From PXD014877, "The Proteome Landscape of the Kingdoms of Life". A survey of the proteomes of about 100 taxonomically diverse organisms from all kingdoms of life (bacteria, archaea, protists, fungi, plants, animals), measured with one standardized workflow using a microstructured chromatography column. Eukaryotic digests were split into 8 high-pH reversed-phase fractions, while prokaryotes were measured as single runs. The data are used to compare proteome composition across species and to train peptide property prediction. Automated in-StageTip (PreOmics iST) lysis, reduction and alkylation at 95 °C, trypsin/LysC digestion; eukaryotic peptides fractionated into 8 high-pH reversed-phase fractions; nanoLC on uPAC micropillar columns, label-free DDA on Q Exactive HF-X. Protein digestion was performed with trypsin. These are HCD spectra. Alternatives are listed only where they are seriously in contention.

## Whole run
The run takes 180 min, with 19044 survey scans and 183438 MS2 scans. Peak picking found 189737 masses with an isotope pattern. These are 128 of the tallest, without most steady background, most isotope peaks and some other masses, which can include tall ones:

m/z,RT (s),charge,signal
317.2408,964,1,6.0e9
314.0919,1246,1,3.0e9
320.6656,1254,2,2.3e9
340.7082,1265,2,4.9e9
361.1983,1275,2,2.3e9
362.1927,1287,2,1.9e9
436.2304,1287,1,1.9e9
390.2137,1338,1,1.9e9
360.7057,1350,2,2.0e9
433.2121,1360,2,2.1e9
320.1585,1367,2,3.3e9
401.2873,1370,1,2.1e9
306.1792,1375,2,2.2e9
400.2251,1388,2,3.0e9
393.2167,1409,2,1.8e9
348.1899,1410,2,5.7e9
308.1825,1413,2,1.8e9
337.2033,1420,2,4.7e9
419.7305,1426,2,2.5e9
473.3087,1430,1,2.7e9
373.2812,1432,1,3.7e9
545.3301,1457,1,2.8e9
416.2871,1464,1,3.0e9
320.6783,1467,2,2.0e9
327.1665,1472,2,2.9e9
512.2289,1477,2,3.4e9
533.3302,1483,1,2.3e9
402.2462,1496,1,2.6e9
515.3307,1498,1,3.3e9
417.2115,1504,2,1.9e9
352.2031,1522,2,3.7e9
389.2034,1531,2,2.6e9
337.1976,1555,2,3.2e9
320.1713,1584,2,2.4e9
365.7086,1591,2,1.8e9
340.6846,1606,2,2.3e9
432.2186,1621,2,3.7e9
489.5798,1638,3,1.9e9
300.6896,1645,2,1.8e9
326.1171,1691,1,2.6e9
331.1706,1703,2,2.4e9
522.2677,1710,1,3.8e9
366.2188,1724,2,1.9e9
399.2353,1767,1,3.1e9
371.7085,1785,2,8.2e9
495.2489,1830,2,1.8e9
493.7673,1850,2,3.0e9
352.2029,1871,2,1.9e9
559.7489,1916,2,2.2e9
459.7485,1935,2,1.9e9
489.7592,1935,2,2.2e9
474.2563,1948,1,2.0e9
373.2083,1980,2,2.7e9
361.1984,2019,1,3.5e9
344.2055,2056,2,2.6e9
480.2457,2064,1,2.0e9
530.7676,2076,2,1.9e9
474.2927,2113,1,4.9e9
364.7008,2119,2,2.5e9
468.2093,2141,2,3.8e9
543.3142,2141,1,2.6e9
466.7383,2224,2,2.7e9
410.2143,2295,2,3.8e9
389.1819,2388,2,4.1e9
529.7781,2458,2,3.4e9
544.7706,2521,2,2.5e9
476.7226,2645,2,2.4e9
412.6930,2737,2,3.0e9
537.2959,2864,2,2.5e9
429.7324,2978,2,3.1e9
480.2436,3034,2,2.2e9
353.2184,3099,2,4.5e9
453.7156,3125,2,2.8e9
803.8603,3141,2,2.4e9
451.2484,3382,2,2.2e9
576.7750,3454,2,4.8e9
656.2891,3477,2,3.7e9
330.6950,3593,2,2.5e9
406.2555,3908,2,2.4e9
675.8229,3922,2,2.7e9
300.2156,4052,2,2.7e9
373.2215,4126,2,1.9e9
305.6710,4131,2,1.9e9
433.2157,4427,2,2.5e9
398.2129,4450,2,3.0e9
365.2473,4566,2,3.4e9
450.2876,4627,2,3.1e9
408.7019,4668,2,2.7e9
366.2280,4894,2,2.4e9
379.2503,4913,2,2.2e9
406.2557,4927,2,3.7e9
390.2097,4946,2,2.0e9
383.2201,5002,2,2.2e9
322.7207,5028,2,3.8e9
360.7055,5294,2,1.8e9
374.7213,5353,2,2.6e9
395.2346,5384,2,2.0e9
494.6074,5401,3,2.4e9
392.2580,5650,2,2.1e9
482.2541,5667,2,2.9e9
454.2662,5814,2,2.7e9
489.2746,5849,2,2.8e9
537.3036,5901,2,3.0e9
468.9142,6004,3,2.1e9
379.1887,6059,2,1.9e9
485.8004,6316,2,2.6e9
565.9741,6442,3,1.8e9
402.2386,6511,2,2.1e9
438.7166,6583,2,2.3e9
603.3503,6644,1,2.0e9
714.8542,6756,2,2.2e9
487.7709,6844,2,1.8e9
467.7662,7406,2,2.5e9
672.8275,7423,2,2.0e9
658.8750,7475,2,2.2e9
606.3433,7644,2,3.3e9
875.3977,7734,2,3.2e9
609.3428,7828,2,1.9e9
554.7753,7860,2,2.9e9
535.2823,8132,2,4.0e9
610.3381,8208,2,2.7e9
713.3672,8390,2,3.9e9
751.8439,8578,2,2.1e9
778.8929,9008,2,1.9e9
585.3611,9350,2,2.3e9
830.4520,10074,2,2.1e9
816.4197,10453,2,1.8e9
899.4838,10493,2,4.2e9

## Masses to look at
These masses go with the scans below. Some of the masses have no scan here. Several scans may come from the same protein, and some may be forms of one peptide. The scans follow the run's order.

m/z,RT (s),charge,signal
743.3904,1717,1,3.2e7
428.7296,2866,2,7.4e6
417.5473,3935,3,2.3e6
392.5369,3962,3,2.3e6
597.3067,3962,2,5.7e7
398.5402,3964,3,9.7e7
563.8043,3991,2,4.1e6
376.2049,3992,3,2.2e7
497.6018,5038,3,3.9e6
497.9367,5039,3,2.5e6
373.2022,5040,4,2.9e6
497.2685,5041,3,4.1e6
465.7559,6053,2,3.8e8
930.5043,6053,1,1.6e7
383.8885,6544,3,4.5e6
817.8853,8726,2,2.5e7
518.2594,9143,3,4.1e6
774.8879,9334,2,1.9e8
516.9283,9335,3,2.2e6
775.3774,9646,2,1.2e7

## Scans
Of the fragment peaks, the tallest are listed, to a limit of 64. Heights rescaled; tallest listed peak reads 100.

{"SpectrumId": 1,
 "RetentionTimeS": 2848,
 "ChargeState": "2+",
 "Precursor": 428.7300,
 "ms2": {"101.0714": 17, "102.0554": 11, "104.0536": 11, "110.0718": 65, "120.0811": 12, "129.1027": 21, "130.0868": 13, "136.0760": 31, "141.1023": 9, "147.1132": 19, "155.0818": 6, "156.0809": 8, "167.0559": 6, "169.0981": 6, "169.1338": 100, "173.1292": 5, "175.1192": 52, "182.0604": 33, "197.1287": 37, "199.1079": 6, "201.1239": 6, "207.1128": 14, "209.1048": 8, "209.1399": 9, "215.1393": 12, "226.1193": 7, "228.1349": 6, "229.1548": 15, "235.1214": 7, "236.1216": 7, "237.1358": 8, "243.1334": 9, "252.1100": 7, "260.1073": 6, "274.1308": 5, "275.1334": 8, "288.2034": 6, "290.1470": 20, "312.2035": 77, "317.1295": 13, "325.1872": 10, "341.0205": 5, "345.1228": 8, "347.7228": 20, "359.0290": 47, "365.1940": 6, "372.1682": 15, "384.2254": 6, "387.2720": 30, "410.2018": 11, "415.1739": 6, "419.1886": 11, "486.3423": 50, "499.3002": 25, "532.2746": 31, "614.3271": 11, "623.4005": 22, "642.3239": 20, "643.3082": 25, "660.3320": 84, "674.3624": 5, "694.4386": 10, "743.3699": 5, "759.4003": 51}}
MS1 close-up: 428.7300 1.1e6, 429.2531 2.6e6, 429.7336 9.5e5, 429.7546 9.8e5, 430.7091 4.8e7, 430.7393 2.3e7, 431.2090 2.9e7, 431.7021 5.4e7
Hits:
- PVQIEDR, probability 0.99
Source protein: Eukaryotic translation initiation factor 3 subunit B (EIF3B, A0A8V0ZC55)
Assignments: 101.0714 Q immonium; 102.0554 E immonium; 169.1338 a2; 175.1192 y1; 197.1287 b2; 290.1470 y2; 325.1872 b3; 419.1886 y3; 532.2746 y4; 642.3239 y5-H2O; 643.3082 y5-NH3; 660.3320 y5; 759.4003 y6

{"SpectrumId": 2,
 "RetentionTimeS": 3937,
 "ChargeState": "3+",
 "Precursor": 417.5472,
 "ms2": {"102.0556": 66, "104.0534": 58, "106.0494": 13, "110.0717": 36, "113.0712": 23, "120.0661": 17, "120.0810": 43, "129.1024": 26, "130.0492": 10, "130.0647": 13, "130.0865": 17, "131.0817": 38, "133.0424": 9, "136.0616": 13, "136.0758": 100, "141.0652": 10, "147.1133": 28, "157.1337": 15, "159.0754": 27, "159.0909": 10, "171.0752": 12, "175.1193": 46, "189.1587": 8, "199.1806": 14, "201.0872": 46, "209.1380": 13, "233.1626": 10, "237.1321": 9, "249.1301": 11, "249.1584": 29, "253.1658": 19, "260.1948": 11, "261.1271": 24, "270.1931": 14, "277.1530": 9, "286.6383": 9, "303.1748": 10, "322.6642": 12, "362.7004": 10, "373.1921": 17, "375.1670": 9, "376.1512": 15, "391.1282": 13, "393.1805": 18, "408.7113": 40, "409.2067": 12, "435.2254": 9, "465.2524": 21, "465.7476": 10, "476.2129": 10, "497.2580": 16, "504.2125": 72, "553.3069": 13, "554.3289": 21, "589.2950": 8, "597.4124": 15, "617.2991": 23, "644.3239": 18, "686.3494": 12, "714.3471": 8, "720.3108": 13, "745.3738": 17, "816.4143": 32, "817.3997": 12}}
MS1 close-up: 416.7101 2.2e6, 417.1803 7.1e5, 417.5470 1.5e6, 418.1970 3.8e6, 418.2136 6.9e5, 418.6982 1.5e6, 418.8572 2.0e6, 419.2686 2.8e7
Hits:
- GTYLATFH[+57.0215]QR, probability 0.90
Source protein: Eukaryotic translation initiation factor 3 subunit B (EIF3B, A0A8V0ZC55)
Assignments: 110.0717 H immonium; 120.0810 F immonium; 131.0817 a2; 136.0758 Y immonium; 141.0652 b2-H2O; 159.0754 b2; 175.1193 y1; 249.1301 y3 2+; 303.1748 y2; 322.6642 y4 2+; 373.1921 y5 2+; 408.7113 y6 2+; 435.2254 b4; 465.2524 y7 2+; 497.2580 y3; 589.2950 b6-H2O; 644.3239 y4; 745.3738 y5; 816.4143 y6

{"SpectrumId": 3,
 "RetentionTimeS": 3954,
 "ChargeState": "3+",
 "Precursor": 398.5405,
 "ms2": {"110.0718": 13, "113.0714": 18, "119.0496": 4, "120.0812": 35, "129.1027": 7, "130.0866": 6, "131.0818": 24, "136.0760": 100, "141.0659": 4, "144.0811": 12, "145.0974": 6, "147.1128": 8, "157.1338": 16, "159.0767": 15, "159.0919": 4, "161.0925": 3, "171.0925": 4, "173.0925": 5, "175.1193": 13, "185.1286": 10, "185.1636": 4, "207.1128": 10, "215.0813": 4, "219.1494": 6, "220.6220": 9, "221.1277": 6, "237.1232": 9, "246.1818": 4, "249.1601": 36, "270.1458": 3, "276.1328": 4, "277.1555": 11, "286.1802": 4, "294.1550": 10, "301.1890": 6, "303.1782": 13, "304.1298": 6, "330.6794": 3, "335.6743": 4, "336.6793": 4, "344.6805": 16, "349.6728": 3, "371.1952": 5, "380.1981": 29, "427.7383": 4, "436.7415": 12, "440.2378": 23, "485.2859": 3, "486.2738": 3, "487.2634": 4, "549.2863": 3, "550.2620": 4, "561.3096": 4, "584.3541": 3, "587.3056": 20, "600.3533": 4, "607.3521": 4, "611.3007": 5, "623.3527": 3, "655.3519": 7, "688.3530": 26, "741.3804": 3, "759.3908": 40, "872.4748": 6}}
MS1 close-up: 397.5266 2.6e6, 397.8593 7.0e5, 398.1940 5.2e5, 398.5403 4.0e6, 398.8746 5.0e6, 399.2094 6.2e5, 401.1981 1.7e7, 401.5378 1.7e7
Against scan 2, this peptide measures about 57.02 Da lighter. Shared peaks include that scan's b2, y1 and y2. Shifted by that mass, divided by the ion's charge: that scan's y3 to 440.2378, y3 2+ to 220.6220, y4 to 587.3056, y4 2+ to 294.1550, y5 to 688.3530.
Hits:
- GTYLATFHQR, probability 0.99
Source protein: Eukaryotic translation initiation factor 3 subunit B (EIF3B, A0A8V0ZC55)
Assignments: 110.0718 H immonium; 120.0812 F immonium; 131.0818 a2; 136.0760 Y immonium; 141.0659 b2-H2O; 145.0974 int AT-CO; 157.1338 int LA-CO; 159.0767 b2; 173.0925 int AT; 175.1193 y1; 185.1286 int LA; 220.6220 y3 2+; 249.1601 int YL-CO; 277.1555 int YL; 294.1550 y4 2+; 303.1782 y2; 304.1298 b3-H2O; 335.6743 y5-H2O 2+; 344.6805 y5 2+; 371.1952 y6-H2O 2+; 380.1981 y6 2+; 427.7383 y7-H2O 2+; 436.7415 y7 2+; 440.2378 y3; 587.3056 y4; 688.3530 y5; 741.3804 y6-H2O; 759.3908 y6; 872.4748 y7

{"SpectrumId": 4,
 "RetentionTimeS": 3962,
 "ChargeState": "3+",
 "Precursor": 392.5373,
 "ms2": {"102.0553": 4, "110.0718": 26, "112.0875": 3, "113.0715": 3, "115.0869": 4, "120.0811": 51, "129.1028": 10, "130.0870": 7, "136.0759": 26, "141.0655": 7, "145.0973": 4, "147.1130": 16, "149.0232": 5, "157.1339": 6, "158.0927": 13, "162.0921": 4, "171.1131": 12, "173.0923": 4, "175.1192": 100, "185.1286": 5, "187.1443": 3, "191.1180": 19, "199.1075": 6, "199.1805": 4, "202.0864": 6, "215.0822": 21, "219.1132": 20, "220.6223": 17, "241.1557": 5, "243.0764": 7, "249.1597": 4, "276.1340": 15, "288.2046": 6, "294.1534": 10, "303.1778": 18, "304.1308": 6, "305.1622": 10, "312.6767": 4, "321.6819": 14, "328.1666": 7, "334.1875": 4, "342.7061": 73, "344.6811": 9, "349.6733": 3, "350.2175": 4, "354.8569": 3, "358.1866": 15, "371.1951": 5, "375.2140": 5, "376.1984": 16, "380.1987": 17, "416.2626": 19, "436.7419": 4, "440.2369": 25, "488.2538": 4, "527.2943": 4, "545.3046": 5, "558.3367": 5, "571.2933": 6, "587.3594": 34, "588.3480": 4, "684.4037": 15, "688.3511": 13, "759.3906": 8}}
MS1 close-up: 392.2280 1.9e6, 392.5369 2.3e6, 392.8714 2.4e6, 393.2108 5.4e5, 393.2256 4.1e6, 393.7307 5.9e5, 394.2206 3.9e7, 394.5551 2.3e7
Compared with scan 3, the neutral mass is about 18.01 Da lighter. Shared peaks include scan 3's y3, y3 2+, y4 2+, y5, y5 2+, y6, y6 2+ and y7 2+. Shifted by that mass: scan 3's b2 to 141.0655.
Hits:
- GT[-18.0106]YLATFHQR, probability 0.85
- none of these, probability 0.15
Source protein: Eukaryotic translation initiation factor 3 subunit B (EIF3B, A0A8V0ZC55)
Assignments: 110.0718 H immonium; 112.0875 R-NH3 immonium; 113.0715 a2; 120.0811 F immonium; 136.0759 Y immonium; 141.0655 b2; 145.0973 int AT-CO; 157.1339 int LA-CO; 158.0927 y1-NH3; 173.0923 int AT; 175.1192 y1; 185.1286 int LA; 220.6223 y3 2+; 276.1340 a3; 294.1534 y4 2+; 303.1778 y2; 304.1308 b3; 344.6811 y5 2+; 371.1951 y6-H2O 2+; 380.1987 y6 2+; 436.7419 y7 2+; 440.2369 y3; 488.2538 b5; 571.2933 b6-H2O; 688.3511 y5; 759.3906 y6

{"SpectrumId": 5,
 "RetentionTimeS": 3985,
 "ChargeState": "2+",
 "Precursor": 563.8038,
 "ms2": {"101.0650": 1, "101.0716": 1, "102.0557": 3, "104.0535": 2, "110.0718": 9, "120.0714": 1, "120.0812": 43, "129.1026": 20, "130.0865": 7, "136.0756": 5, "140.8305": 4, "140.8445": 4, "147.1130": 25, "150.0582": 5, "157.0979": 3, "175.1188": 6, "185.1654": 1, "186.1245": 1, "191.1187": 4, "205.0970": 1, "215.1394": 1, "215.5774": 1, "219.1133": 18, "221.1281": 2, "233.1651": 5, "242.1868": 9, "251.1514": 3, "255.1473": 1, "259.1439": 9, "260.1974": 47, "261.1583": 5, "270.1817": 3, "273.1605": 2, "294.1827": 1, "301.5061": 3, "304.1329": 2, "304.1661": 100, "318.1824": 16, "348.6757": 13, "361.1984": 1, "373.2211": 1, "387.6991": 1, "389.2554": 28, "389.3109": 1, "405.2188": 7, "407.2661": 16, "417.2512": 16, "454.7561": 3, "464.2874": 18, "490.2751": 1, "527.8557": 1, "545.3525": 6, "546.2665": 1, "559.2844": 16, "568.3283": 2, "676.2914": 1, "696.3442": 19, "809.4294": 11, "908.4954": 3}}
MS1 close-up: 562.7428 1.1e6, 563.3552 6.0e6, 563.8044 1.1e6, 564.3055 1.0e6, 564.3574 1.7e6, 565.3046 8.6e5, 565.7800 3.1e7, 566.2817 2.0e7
Hits:
- FAVLHGETPR, probability 0.99
Source protein: Eukaryotic translation initiation factor 3 subunit B (EIF3B, A0A8V0ZC55)
Assignments: 102.0557 E immonium; 110.0718 H immonium; 120.0812 F immonium; 175.1188 y1; 191.1187 a2; 219.1133 b2; 251.1514 int LH; 255.1473 y2-NH3; 318.1824 b3; 348.6757 y6 2+; 373.2211 y3; 405.2188 y7 2+; 454.7561 y8 2+; 490.2751 y9 2+; 559.2844 y5; 568.3283 b5; 696.3442 y6; 809.4294 y7; 908.4954 y8

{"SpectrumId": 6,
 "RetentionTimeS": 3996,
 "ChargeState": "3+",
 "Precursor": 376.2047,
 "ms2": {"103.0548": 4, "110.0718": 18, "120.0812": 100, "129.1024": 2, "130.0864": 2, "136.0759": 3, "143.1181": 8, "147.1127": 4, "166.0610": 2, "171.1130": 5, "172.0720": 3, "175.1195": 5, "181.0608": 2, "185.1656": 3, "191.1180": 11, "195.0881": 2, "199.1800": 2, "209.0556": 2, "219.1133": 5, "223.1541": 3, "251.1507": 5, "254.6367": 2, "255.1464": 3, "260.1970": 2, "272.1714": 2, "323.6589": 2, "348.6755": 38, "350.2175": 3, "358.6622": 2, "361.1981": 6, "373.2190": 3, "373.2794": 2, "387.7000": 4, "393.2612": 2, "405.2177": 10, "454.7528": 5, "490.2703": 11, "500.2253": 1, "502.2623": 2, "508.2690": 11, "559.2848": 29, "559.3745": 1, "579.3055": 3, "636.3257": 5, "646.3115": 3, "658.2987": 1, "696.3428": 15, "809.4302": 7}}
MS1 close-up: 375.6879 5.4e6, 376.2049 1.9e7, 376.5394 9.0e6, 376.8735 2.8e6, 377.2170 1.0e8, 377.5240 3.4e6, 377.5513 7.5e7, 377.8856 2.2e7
The same neutral mass as scan 5, at another charge and at about the same time. Recurring here: scan 5's y3, y5, y6, y6 2+, y7, y7 2+, y8 2+ and y9 2+.
Hits:
- FAVLHGETPR, probability 0.99
Source protein: Eukaryotic translation initiation factor 3 subunit B (EIF3B, A0A8V0ZC55)
Assignments: 110.0718 H immonium; 120.0812 F immonium; 143.1181 int AV-CO; 171.1130 int AV; 175.1195 y1; 191.1180 a2; 195.0881 int HG; 219.1133 b2; 223.1541 int LH-CO; 251.1507 int LH; 255.1464 y2-NH3; 272.1714 y2; 348.6755 y6 2+; 350.2175 int VLH; 373.2190 y3; 405.2177 y7 2+; 454.7528 y8 2+; 490.2703 y9 2+; 502.2623 y4; 559.2848 y5; 696.3428 y6; 809.4302 y7

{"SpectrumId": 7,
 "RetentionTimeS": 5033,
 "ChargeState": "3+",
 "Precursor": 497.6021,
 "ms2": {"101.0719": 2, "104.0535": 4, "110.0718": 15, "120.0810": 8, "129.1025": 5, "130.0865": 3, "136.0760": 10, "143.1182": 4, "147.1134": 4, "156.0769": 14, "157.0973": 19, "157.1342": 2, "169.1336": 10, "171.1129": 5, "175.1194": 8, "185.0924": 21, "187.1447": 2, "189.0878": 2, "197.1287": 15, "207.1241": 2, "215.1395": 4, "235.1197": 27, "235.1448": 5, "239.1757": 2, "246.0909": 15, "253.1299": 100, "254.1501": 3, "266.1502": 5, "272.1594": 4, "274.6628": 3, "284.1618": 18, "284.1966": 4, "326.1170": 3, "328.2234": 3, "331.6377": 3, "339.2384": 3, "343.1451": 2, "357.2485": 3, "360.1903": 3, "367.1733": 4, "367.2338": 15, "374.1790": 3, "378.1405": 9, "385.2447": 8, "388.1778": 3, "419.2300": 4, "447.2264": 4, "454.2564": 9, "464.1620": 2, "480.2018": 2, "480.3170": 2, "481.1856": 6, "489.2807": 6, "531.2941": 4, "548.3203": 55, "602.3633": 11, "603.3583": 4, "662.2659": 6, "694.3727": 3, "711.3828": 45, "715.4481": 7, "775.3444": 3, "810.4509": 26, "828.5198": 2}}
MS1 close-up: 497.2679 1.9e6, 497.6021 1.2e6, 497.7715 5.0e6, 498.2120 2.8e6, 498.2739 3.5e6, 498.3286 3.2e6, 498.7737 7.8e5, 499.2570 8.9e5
Hits:
- TDGHNHLIINLSR via the M+1 peak, probability 0.70
- none of these, probability 0.30
Source protein: Exostosin-like 3 (EXTL3, F1NGB8), if the peptide is right
Assignments: 110.0718 H immonium; 175.1194 y1; 189.0878 a2; 331.6377 b6 2+; 388.1778 b7 2+; 489.2807 y4; 602.3633 y5; 662.2659 b6; 715.4481 y6; 775.3444 b7; 828.5198 y7

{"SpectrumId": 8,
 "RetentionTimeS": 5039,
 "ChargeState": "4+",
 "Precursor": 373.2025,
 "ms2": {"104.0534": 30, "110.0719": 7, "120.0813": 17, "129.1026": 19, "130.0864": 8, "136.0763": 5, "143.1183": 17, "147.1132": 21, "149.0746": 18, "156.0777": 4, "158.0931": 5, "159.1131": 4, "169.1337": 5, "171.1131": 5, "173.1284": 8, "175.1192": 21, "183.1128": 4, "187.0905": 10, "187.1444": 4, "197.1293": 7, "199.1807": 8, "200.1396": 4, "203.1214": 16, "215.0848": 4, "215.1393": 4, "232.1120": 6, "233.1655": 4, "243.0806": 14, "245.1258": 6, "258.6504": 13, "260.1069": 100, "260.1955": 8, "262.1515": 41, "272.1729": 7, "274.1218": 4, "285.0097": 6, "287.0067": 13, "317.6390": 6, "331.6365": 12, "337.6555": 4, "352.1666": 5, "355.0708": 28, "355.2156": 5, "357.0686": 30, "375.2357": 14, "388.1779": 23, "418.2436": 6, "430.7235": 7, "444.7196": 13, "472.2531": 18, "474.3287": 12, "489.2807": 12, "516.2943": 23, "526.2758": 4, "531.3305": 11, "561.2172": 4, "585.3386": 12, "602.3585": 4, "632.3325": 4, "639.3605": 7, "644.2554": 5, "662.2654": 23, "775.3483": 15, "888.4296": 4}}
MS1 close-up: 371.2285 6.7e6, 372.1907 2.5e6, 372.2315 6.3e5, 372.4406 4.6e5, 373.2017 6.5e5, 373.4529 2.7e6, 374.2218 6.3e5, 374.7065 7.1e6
Hits:
- TDGHNHLIINLSR, probability 0.99
Source protein: Exostosin-like 3 (EXTL3, F1NGB8)
Assignments: 110.0719 H immonium; 158.0931 y1-NH3; 175.1192 y1; 245.1258 y2-NH3; 262.1515 y2; 331.6365 b6 2+; 375.2357 y3; 388.1779 b7 2+; 444.7196 b8 2+; 472.2531 y4-NH3; 489.2807 y4; 585.3386 y5-NH3; 602.3585 y5; 644.2554 b6-H2O; 662.2654 b6; 775.3483 b7; 888.4296 b8

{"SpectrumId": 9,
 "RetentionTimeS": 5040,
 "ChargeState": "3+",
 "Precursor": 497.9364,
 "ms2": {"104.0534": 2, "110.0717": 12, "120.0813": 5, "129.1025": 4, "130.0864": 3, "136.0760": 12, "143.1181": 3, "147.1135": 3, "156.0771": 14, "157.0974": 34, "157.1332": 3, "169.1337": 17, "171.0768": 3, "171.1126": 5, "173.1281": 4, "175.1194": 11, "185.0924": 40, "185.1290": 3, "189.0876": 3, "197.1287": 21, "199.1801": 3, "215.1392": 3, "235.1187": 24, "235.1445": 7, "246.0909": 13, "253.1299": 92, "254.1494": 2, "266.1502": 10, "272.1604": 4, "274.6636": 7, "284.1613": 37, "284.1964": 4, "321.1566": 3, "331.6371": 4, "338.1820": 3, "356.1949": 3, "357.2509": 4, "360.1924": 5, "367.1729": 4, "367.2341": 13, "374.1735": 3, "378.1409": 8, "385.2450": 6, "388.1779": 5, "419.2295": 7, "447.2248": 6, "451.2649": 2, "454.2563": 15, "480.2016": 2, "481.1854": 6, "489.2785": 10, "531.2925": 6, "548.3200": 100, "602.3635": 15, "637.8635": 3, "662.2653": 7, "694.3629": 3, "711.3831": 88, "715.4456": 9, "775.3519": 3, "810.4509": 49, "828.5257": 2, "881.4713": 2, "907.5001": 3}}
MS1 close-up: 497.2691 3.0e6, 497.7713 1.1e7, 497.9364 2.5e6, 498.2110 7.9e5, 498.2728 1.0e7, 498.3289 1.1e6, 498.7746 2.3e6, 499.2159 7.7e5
Hits:
- TDGHNHLIINLSR via the M+2 peak, probability 0.75
- none of these, probability 0.25
Source protein: Exostosin-like 3 (EXTL3, F1NGB8), if the peptide is right
Assignments: 110.0717 H immonium; 175.1194 y1; 189.0876 a2; 331.6371 b6 2+; 388.1779 b7 2+; 489.2785 y4; 602.3635 y5; 662.2653 b6; 715.4456 y6; 775.3519 b7; 828.5257 y7

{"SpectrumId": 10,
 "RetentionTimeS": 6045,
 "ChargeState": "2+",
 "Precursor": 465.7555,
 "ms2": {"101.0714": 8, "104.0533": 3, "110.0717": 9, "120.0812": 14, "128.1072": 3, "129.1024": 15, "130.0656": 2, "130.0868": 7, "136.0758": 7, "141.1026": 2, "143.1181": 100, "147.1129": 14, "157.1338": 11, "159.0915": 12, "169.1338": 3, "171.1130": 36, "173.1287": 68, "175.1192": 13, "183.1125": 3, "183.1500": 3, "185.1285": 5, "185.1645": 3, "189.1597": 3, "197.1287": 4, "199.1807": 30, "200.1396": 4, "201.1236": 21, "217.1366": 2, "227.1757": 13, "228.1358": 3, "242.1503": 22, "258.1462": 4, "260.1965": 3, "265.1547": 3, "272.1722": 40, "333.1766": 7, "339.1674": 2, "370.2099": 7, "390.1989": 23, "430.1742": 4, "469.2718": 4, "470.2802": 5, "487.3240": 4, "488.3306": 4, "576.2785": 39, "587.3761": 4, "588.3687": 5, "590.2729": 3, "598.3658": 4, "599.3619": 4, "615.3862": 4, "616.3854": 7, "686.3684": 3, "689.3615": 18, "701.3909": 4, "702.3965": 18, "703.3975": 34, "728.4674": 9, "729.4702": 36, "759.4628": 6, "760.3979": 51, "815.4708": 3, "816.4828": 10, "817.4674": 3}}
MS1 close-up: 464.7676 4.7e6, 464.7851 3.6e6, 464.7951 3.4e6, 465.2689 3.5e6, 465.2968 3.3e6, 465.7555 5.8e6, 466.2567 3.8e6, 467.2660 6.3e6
Hits:
- GIALWGGEK, probability 0.99
Source protein: Eukaryotic translation initiation factor 3 subunit B (EIF3B, A0A8V0ZC55)
Assignments: 129.1024 y1-H2O; 130.0868 y1-NH3; 143.1181 a2; 147.1129 y1; 157.1338 int IA-CO; 159.0915 W immonium; 171.1130 b2; 185.1285 int IA; 242.1503 b3; 258.1462 y2-H2O; 333.1766 y3; 390.1989 y4; 430.1742 int WGGE; 576.2785 y5; 689.3615 y6; 760.3979 y7

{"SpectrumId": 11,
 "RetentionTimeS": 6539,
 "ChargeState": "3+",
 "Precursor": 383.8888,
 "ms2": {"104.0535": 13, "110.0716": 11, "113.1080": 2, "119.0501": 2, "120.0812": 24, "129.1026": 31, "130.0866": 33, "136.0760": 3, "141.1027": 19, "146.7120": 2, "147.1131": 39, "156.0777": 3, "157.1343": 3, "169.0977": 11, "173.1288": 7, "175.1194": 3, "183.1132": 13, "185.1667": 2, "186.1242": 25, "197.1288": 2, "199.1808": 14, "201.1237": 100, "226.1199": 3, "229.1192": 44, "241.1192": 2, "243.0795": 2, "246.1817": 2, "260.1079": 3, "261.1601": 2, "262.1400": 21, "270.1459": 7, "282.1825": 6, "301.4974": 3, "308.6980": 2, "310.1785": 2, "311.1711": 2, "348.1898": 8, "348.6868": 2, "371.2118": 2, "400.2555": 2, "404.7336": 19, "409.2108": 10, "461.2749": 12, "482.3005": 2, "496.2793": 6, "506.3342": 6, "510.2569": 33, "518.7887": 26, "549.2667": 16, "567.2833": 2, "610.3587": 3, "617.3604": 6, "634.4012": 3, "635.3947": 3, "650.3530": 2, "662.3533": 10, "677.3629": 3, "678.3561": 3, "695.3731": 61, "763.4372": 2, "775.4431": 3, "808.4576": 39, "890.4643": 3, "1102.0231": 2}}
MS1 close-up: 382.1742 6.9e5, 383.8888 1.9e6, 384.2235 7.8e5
Hits:
- IDLIK[+57.0215]TFDK, probability 0.75
- none of these, probability 0.25
Source protein: Eukaryotic translation initiation factor 3 subunit B (EIF3B, A0A8V0ZC55), if the peptide is right
Assignments: 120.0812 F immonium; 129.1026 y1-H2O; 130.0866 y1-NH3; 147.1131 y1; 201.1237 a2; 229.1192 b2; 262.1400 y2; 348.1898 y5 2+; 400.2555 int IK[+57.0215]T; 404.7336 y6 2+; 409.2108 y3; 461.2749 y7 2+; 510.2569 y4; 518.7887 y8 2+; 549.2667 int K[+57.0215]TFD; 677.3629 y5-H2O; 695.3731 y5; 808.4576 y6

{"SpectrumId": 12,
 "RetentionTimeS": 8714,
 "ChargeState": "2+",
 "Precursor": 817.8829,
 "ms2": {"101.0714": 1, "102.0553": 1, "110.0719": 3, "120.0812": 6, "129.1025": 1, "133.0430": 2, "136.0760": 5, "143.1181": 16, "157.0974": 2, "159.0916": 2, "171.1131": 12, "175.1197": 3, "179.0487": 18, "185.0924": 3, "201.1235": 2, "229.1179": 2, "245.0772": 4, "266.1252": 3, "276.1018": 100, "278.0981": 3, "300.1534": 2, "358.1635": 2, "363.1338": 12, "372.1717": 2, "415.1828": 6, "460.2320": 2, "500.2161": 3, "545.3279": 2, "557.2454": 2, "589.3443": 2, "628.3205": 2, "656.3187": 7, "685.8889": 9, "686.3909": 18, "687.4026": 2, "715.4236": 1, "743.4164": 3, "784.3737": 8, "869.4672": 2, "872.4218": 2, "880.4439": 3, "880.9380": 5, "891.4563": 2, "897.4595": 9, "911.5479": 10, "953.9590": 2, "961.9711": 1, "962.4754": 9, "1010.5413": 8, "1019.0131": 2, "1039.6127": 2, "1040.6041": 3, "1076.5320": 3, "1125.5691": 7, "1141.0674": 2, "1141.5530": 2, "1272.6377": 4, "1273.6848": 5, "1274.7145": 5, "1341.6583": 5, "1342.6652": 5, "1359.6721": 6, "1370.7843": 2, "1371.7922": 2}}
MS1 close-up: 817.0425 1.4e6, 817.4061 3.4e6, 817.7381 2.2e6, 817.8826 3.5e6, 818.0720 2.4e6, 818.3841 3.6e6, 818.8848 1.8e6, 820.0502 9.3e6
Hits:
- FSHQGVQLIDFSPC[+57.0215], probability 0.99
Source protein: Eukaryotic translation initiation factor 3 subunit B (EIF3B, A0A8V0ZC55)
Assignments: 101.0714 Q immonium; 110.0719 H immonium; 120.0812 F immonium; 129.1025 int GV-CO; 133.0430 C(cam) immonium; 157.0974 int GV; 179.0487 y1; 185.0924 int SP; 201.1235 int ID-CO; 229.1179 int ID; 266.1252 int HQ; 276.1018 y2; 363.1338 y3; 557.2454 b5; 628.3205 a6; 656.3187 b6; 784.3737 b7; 869.4672 a8; 897.4595 b8; 1010.5413 b9; 1125.5691 b10; 1272.6377 b11; 1341.6583 b12-H2O; 1342.6652 b12-H2O isotope; 1359.6721 b12

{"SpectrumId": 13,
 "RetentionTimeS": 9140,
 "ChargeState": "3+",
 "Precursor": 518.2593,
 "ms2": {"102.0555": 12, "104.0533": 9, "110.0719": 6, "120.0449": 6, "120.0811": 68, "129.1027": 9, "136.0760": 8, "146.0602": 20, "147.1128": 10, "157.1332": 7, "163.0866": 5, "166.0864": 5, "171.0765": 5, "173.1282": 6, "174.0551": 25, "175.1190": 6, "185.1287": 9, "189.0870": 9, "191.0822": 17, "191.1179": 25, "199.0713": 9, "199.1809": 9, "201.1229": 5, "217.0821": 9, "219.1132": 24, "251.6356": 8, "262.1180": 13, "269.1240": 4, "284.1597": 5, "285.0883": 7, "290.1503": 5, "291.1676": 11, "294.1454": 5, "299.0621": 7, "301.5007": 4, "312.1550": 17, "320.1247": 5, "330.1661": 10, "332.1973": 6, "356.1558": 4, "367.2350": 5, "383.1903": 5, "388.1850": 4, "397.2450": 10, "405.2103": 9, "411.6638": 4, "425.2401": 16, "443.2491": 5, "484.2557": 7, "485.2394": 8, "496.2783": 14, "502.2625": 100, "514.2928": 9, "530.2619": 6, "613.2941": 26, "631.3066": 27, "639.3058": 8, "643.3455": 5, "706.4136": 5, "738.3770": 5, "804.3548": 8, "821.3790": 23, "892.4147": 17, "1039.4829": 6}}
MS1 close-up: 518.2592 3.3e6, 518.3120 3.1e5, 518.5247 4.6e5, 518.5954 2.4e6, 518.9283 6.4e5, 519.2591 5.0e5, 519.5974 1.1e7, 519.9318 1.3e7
Hits:
- ESIIAFAW[+3.9949]EPNGSK, probability 0.90
Source protein: Eukaryotic translation initiation factor 3 subunit B (EIF3B, A0A8V0ZC55)
Assignments: 102.0555 a1; 120.0811 F immonium; 129.1027 y1-H2O; 147.1128 y1; 157.1332 int IA-CO; 173.1282 int SI-CO; 185.1287 int IA; 189.0870 a2; 191.1179 int AF-CO; 199.0713 b2-H2O; 201.1229 int SI; 217.0821 b2; 219.1132 int AF; 251.6356 y5 2+; 262.1180 int AW[+3.9949]; 269.1240 int PNG; 290.1503 int AFA; 291.1676 y3; 312.1550 b3-H2O; 320.1247 int W[+3.9949]E; 330.1661 b3; 332.1973 int IAF; 356.1558 int PNGS; 388.1850 y4-NH3; 405.2103 y4; 425.2401 b4-H2O; 443.2491 b4; 484.2557 y5-H2O; 485.2394 y5-NH3; 496.2783 b5-H2O; 502.2625 y5; 514.2928 b5; 613.2941 y6-H2O; 631.3066 y6; 643.3455 b6-H2O; 804.3548 y7-NH3; 821.3790 y7; 892.4147 y8; 1039.4829 y9

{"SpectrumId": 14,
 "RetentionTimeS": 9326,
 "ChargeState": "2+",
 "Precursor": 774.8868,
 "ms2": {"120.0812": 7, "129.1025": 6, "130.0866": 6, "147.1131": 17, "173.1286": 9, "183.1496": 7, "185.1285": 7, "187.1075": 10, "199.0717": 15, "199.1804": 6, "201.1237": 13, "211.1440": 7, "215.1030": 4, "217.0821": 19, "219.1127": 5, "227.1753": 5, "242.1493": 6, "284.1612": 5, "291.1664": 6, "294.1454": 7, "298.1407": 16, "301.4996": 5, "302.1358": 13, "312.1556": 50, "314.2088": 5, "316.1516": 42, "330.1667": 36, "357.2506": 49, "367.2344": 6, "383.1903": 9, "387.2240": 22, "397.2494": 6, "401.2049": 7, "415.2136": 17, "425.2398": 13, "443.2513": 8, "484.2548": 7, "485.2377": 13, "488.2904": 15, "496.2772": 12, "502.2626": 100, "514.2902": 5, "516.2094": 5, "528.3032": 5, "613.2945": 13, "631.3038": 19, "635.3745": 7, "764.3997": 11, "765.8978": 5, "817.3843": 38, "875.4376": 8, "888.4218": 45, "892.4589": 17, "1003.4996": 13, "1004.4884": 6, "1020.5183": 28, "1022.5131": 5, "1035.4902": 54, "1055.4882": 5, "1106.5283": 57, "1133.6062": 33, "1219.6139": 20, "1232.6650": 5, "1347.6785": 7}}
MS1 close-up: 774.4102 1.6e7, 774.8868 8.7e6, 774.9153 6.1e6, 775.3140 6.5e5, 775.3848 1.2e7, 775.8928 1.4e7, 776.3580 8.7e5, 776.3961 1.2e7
Compared with scan 13, this peptide measures about 4.00 Da lighter. The peaks in common include scan 13's b2, b3, b4, b5, y1, y3, y5 and y6. Shifted by that mass: that scan's y7 to 817.3843, y8 to 888.4218, y9 to 1035.4902.
Hits:
- ESIIAFAWEPNGSK, probability 0.99
Source protein: Eukaryotic translation initiation factor 3 subunit B (EIF3B, A0A8V0ZC55)
Assignments: 120.0812 F immonium; 129.1025 y1-H2O; 130.0866 y1-NH3; 147.1131 y1; 185.1285 int IA; 199.0717 b2-H2O; 199.1804 int II-CO; 217.0821 b2; 219.1127 int AF; 227.1753 int II; 291.1664 y3; 312.1556 b3-H2O; 314.2088 int SII; 330.1667 b3; 425.2398 b4-H2O; 443.2513 b4; 484.2548 y5-H2O; 485.2377 y5-NH3; 496.2772 b5-H2O; 502.2626 y5; 514.2902 b5; 613.2945 y6-H2O; 631.3038 y6; 817.3843 y7; 888.4218 y8; 1035.4902 y9; 1106.5283 y10; 1219.6139 y11
Probably mixed in: LSDVLQQEFMPIK, charge 2, m/z 774.41; its peaks: 201.1237 b2; 316.1516 b3; 357.2506 y3; 488.2904 y4; 528.3032 b5; 764.3997 y6; 892.4589 y7; 1020.5183 y8; 1133.6062 y9; 1232.6650 y10

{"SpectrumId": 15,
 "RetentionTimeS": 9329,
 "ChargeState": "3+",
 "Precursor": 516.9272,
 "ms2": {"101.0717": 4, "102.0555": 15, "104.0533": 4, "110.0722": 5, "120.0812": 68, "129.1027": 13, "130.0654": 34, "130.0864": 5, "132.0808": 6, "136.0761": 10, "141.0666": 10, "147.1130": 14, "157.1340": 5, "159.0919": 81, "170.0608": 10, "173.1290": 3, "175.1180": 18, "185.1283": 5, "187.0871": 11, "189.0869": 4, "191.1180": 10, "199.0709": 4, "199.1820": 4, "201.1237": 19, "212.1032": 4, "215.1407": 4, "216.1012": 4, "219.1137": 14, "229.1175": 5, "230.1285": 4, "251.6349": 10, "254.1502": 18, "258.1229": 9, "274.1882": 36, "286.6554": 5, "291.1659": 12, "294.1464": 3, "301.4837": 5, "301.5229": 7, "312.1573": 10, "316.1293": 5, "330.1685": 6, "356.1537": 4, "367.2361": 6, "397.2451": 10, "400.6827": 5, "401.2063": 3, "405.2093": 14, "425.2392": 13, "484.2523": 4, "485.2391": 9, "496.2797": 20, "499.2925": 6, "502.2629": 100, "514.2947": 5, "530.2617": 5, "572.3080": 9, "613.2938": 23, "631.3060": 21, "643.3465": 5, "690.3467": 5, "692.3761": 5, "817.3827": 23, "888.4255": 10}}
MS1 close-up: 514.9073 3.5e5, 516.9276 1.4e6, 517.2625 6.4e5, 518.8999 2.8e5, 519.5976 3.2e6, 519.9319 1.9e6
Same neutral mass as scan 14, at another charge and at about the same time. The peaks in common include scan 14's b3, b5, y1, y3, y5, y6, y7 and y8.
Hits:
- ESIIAFAWEPNGSK, probability 0.99
Source protein: Eukaryotic translation initiation factor 3 subunit B (EIF3B, A0A8V0ZC55)
Assignments: 102.0555 a1; 120.0812 F immonium; 129.1027 y1-H2O; 130.0864 y1-NH3; 147.1130 y1; 157.1340 int IA-CO; 159.0919 W immonium; 173.1290 int SI-CO; 185.1283 int IA; 189.0869 a2; 191.1180 int AF-CO; 199.0709 b2-H2O; 201.1237 int SI; 212.1032 int PN; 219.1137 int AF; 230.1285 int AW-CO; 251.6349 y5 2+; 258.1229 int AW; 291.1659 y3; 312.1573 b3-H2O; 316.1293 int WE; 330.1685 b3; 400.6827 y7-NH3 2+; 405.2093 y4; 425.2392 b4-H2O; 484.2523 y5-H2O; 485.2391 y5-NH3; 496.2797 b5-H2O; 502.2629 y5; 514.2947 b5; 613.2938 y6-H2O; 631.3060 y6; 643.3465 b6-H2O; 817.3827 y7; 888.4255 y8

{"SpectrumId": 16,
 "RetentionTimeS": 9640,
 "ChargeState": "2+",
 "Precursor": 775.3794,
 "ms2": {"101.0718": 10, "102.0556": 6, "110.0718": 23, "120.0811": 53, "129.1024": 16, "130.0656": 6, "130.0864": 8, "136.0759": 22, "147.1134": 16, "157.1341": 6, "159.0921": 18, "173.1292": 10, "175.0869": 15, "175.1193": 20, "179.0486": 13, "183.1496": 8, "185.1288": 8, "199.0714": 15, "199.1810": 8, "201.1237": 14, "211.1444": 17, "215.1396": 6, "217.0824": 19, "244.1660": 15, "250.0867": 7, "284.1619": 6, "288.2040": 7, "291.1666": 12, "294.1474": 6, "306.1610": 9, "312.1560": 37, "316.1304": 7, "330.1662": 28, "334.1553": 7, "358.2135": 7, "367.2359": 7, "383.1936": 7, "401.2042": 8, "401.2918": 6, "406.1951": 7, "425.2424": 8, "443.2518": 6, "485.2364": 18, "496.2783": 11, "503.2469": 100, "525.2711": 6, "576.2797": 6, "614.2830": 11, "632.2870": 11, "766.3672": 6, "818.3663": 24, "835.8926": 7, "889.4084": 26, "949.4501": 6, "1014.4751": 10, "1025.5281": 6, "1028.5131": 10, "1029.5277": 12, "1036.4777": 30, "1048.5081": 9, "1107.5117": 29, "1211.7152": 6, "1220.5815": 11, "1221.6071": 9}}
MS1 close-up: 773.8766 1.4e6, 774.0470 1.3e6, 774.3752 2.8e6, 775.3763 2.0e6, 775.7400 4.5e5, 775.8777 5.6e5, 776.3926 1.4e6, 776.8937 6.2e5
Compared with scan 15, this peptide measures about 0.98 Da heavier. The peaks in common include that scan's b3, y1 and y3. Moved by the same mass: scan 15's y4 to 406.1951, y5 to 503.2469, y6 to 632.2870, y7 to 818.3663, y8 to 889.4084.
Hits:
- ESIIAFAWEPN[+0.9840]GSK, probability 0.99
Source protein: Eukaryotic translation initiation factor 3 subunit B (EIF3B, A0A8V0ZC55)
Assignments: 102.0556 a1; 120.0811 F immonium; 129.1024 y1-H2O; 130.0864 y1-NH3; 147.1134 y1; 157.1341 int IA-CO; 159.0921 W immonium; 173.1292 int SI-CO; 185.1288 int IA; 199.0714 b2-H2O; 201.1237 int SI; 217.0824 b2; 291.1666 y3; 312.1560 b3-H2O; 316.1304 int WE; 330.1662 b3; 406.1951 y4; 425.2424 b4-H2O; 443.2518 b4; 485.2364 y5-H2O; 496.2783 b5-H2O; 503.2469 y5; 614.2830 y6-H2O; 632.2870 y6; 766.3672 precursor-H2O 2+; 818.3663 y7; 889.4084 y8; 1036.4777 y9; 1107.5117 y10; 1220.5815 y11

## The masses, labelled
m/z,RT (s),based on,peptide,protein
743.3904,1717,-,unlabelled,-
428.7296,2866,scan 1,PVQIEDR,EIF3B
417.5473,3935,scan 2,GTYLATFH[+57.0215]QR,EIF3B
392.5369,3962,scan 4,GT[-18.0106]YLATFHQR,EIF3B
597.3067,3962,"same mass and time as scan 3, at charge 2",GTYLATFHQR,EIF3B
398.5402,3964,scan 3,GTYLATFHQR,EIF3B
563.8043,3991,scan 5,FAVLHGETPR,EIF3B
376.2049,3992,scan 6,FAVLHGETPR,EIF3B
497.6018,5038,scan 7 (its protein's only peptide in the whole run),TDGHNHLIINLSR via the M+1 peak (uncertain),"EXTL3, if the peptide is right (rests on one peptide)"
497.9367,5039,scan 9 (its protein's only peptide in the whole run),TDGHNHLIINLSR via the M+2 peak (uncertain),"EXTL3, if the peptide is right (rests on one peptide)"
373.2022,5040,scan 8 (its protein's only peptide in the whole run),TDGHNHLIINLSR,EXTL3 (rests on one peptide)
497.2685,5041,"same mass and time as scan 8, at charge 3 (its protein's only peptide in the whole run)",TDGHNHLIINLSR,EXTL3 (rests on one peptide)
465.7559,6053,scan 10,GIALWGGEK,EIF3B
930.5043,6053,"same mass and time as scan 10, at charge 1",GIALWGGEK,EIF3B
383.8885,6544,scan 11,IDLIK[+57.0215]TFDK (uncertain),"EIF3B, if the peptide is right"
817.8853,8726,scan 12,FSHQGVQLIDFSPC[+57.0215],EIF3B
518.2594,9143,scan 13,ESIIAFAW[+3.9949]EPNGSK,EIF3B
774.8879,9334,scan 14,ESIIAFAWEPNGSK,EIF3B
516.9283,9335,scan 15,ESIIAFAWEPNGSK,EIF3B
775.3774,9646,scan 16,ESIIAFAWEPN[+0.9840]GSK,EIF3B

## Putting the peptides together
- Scans 1, 2, 3, 4, 5, 6, 10, 12, 13, 14, 15 and 16: 6 peptides of Eukaryotic translation initiation factor 3 subunit B (EIF3B, A0A8V0ZC55). These scans cover residues 310-316, 330-348, 355-368 and 547-570 of its 798 residues. Scan 11 may belong here too.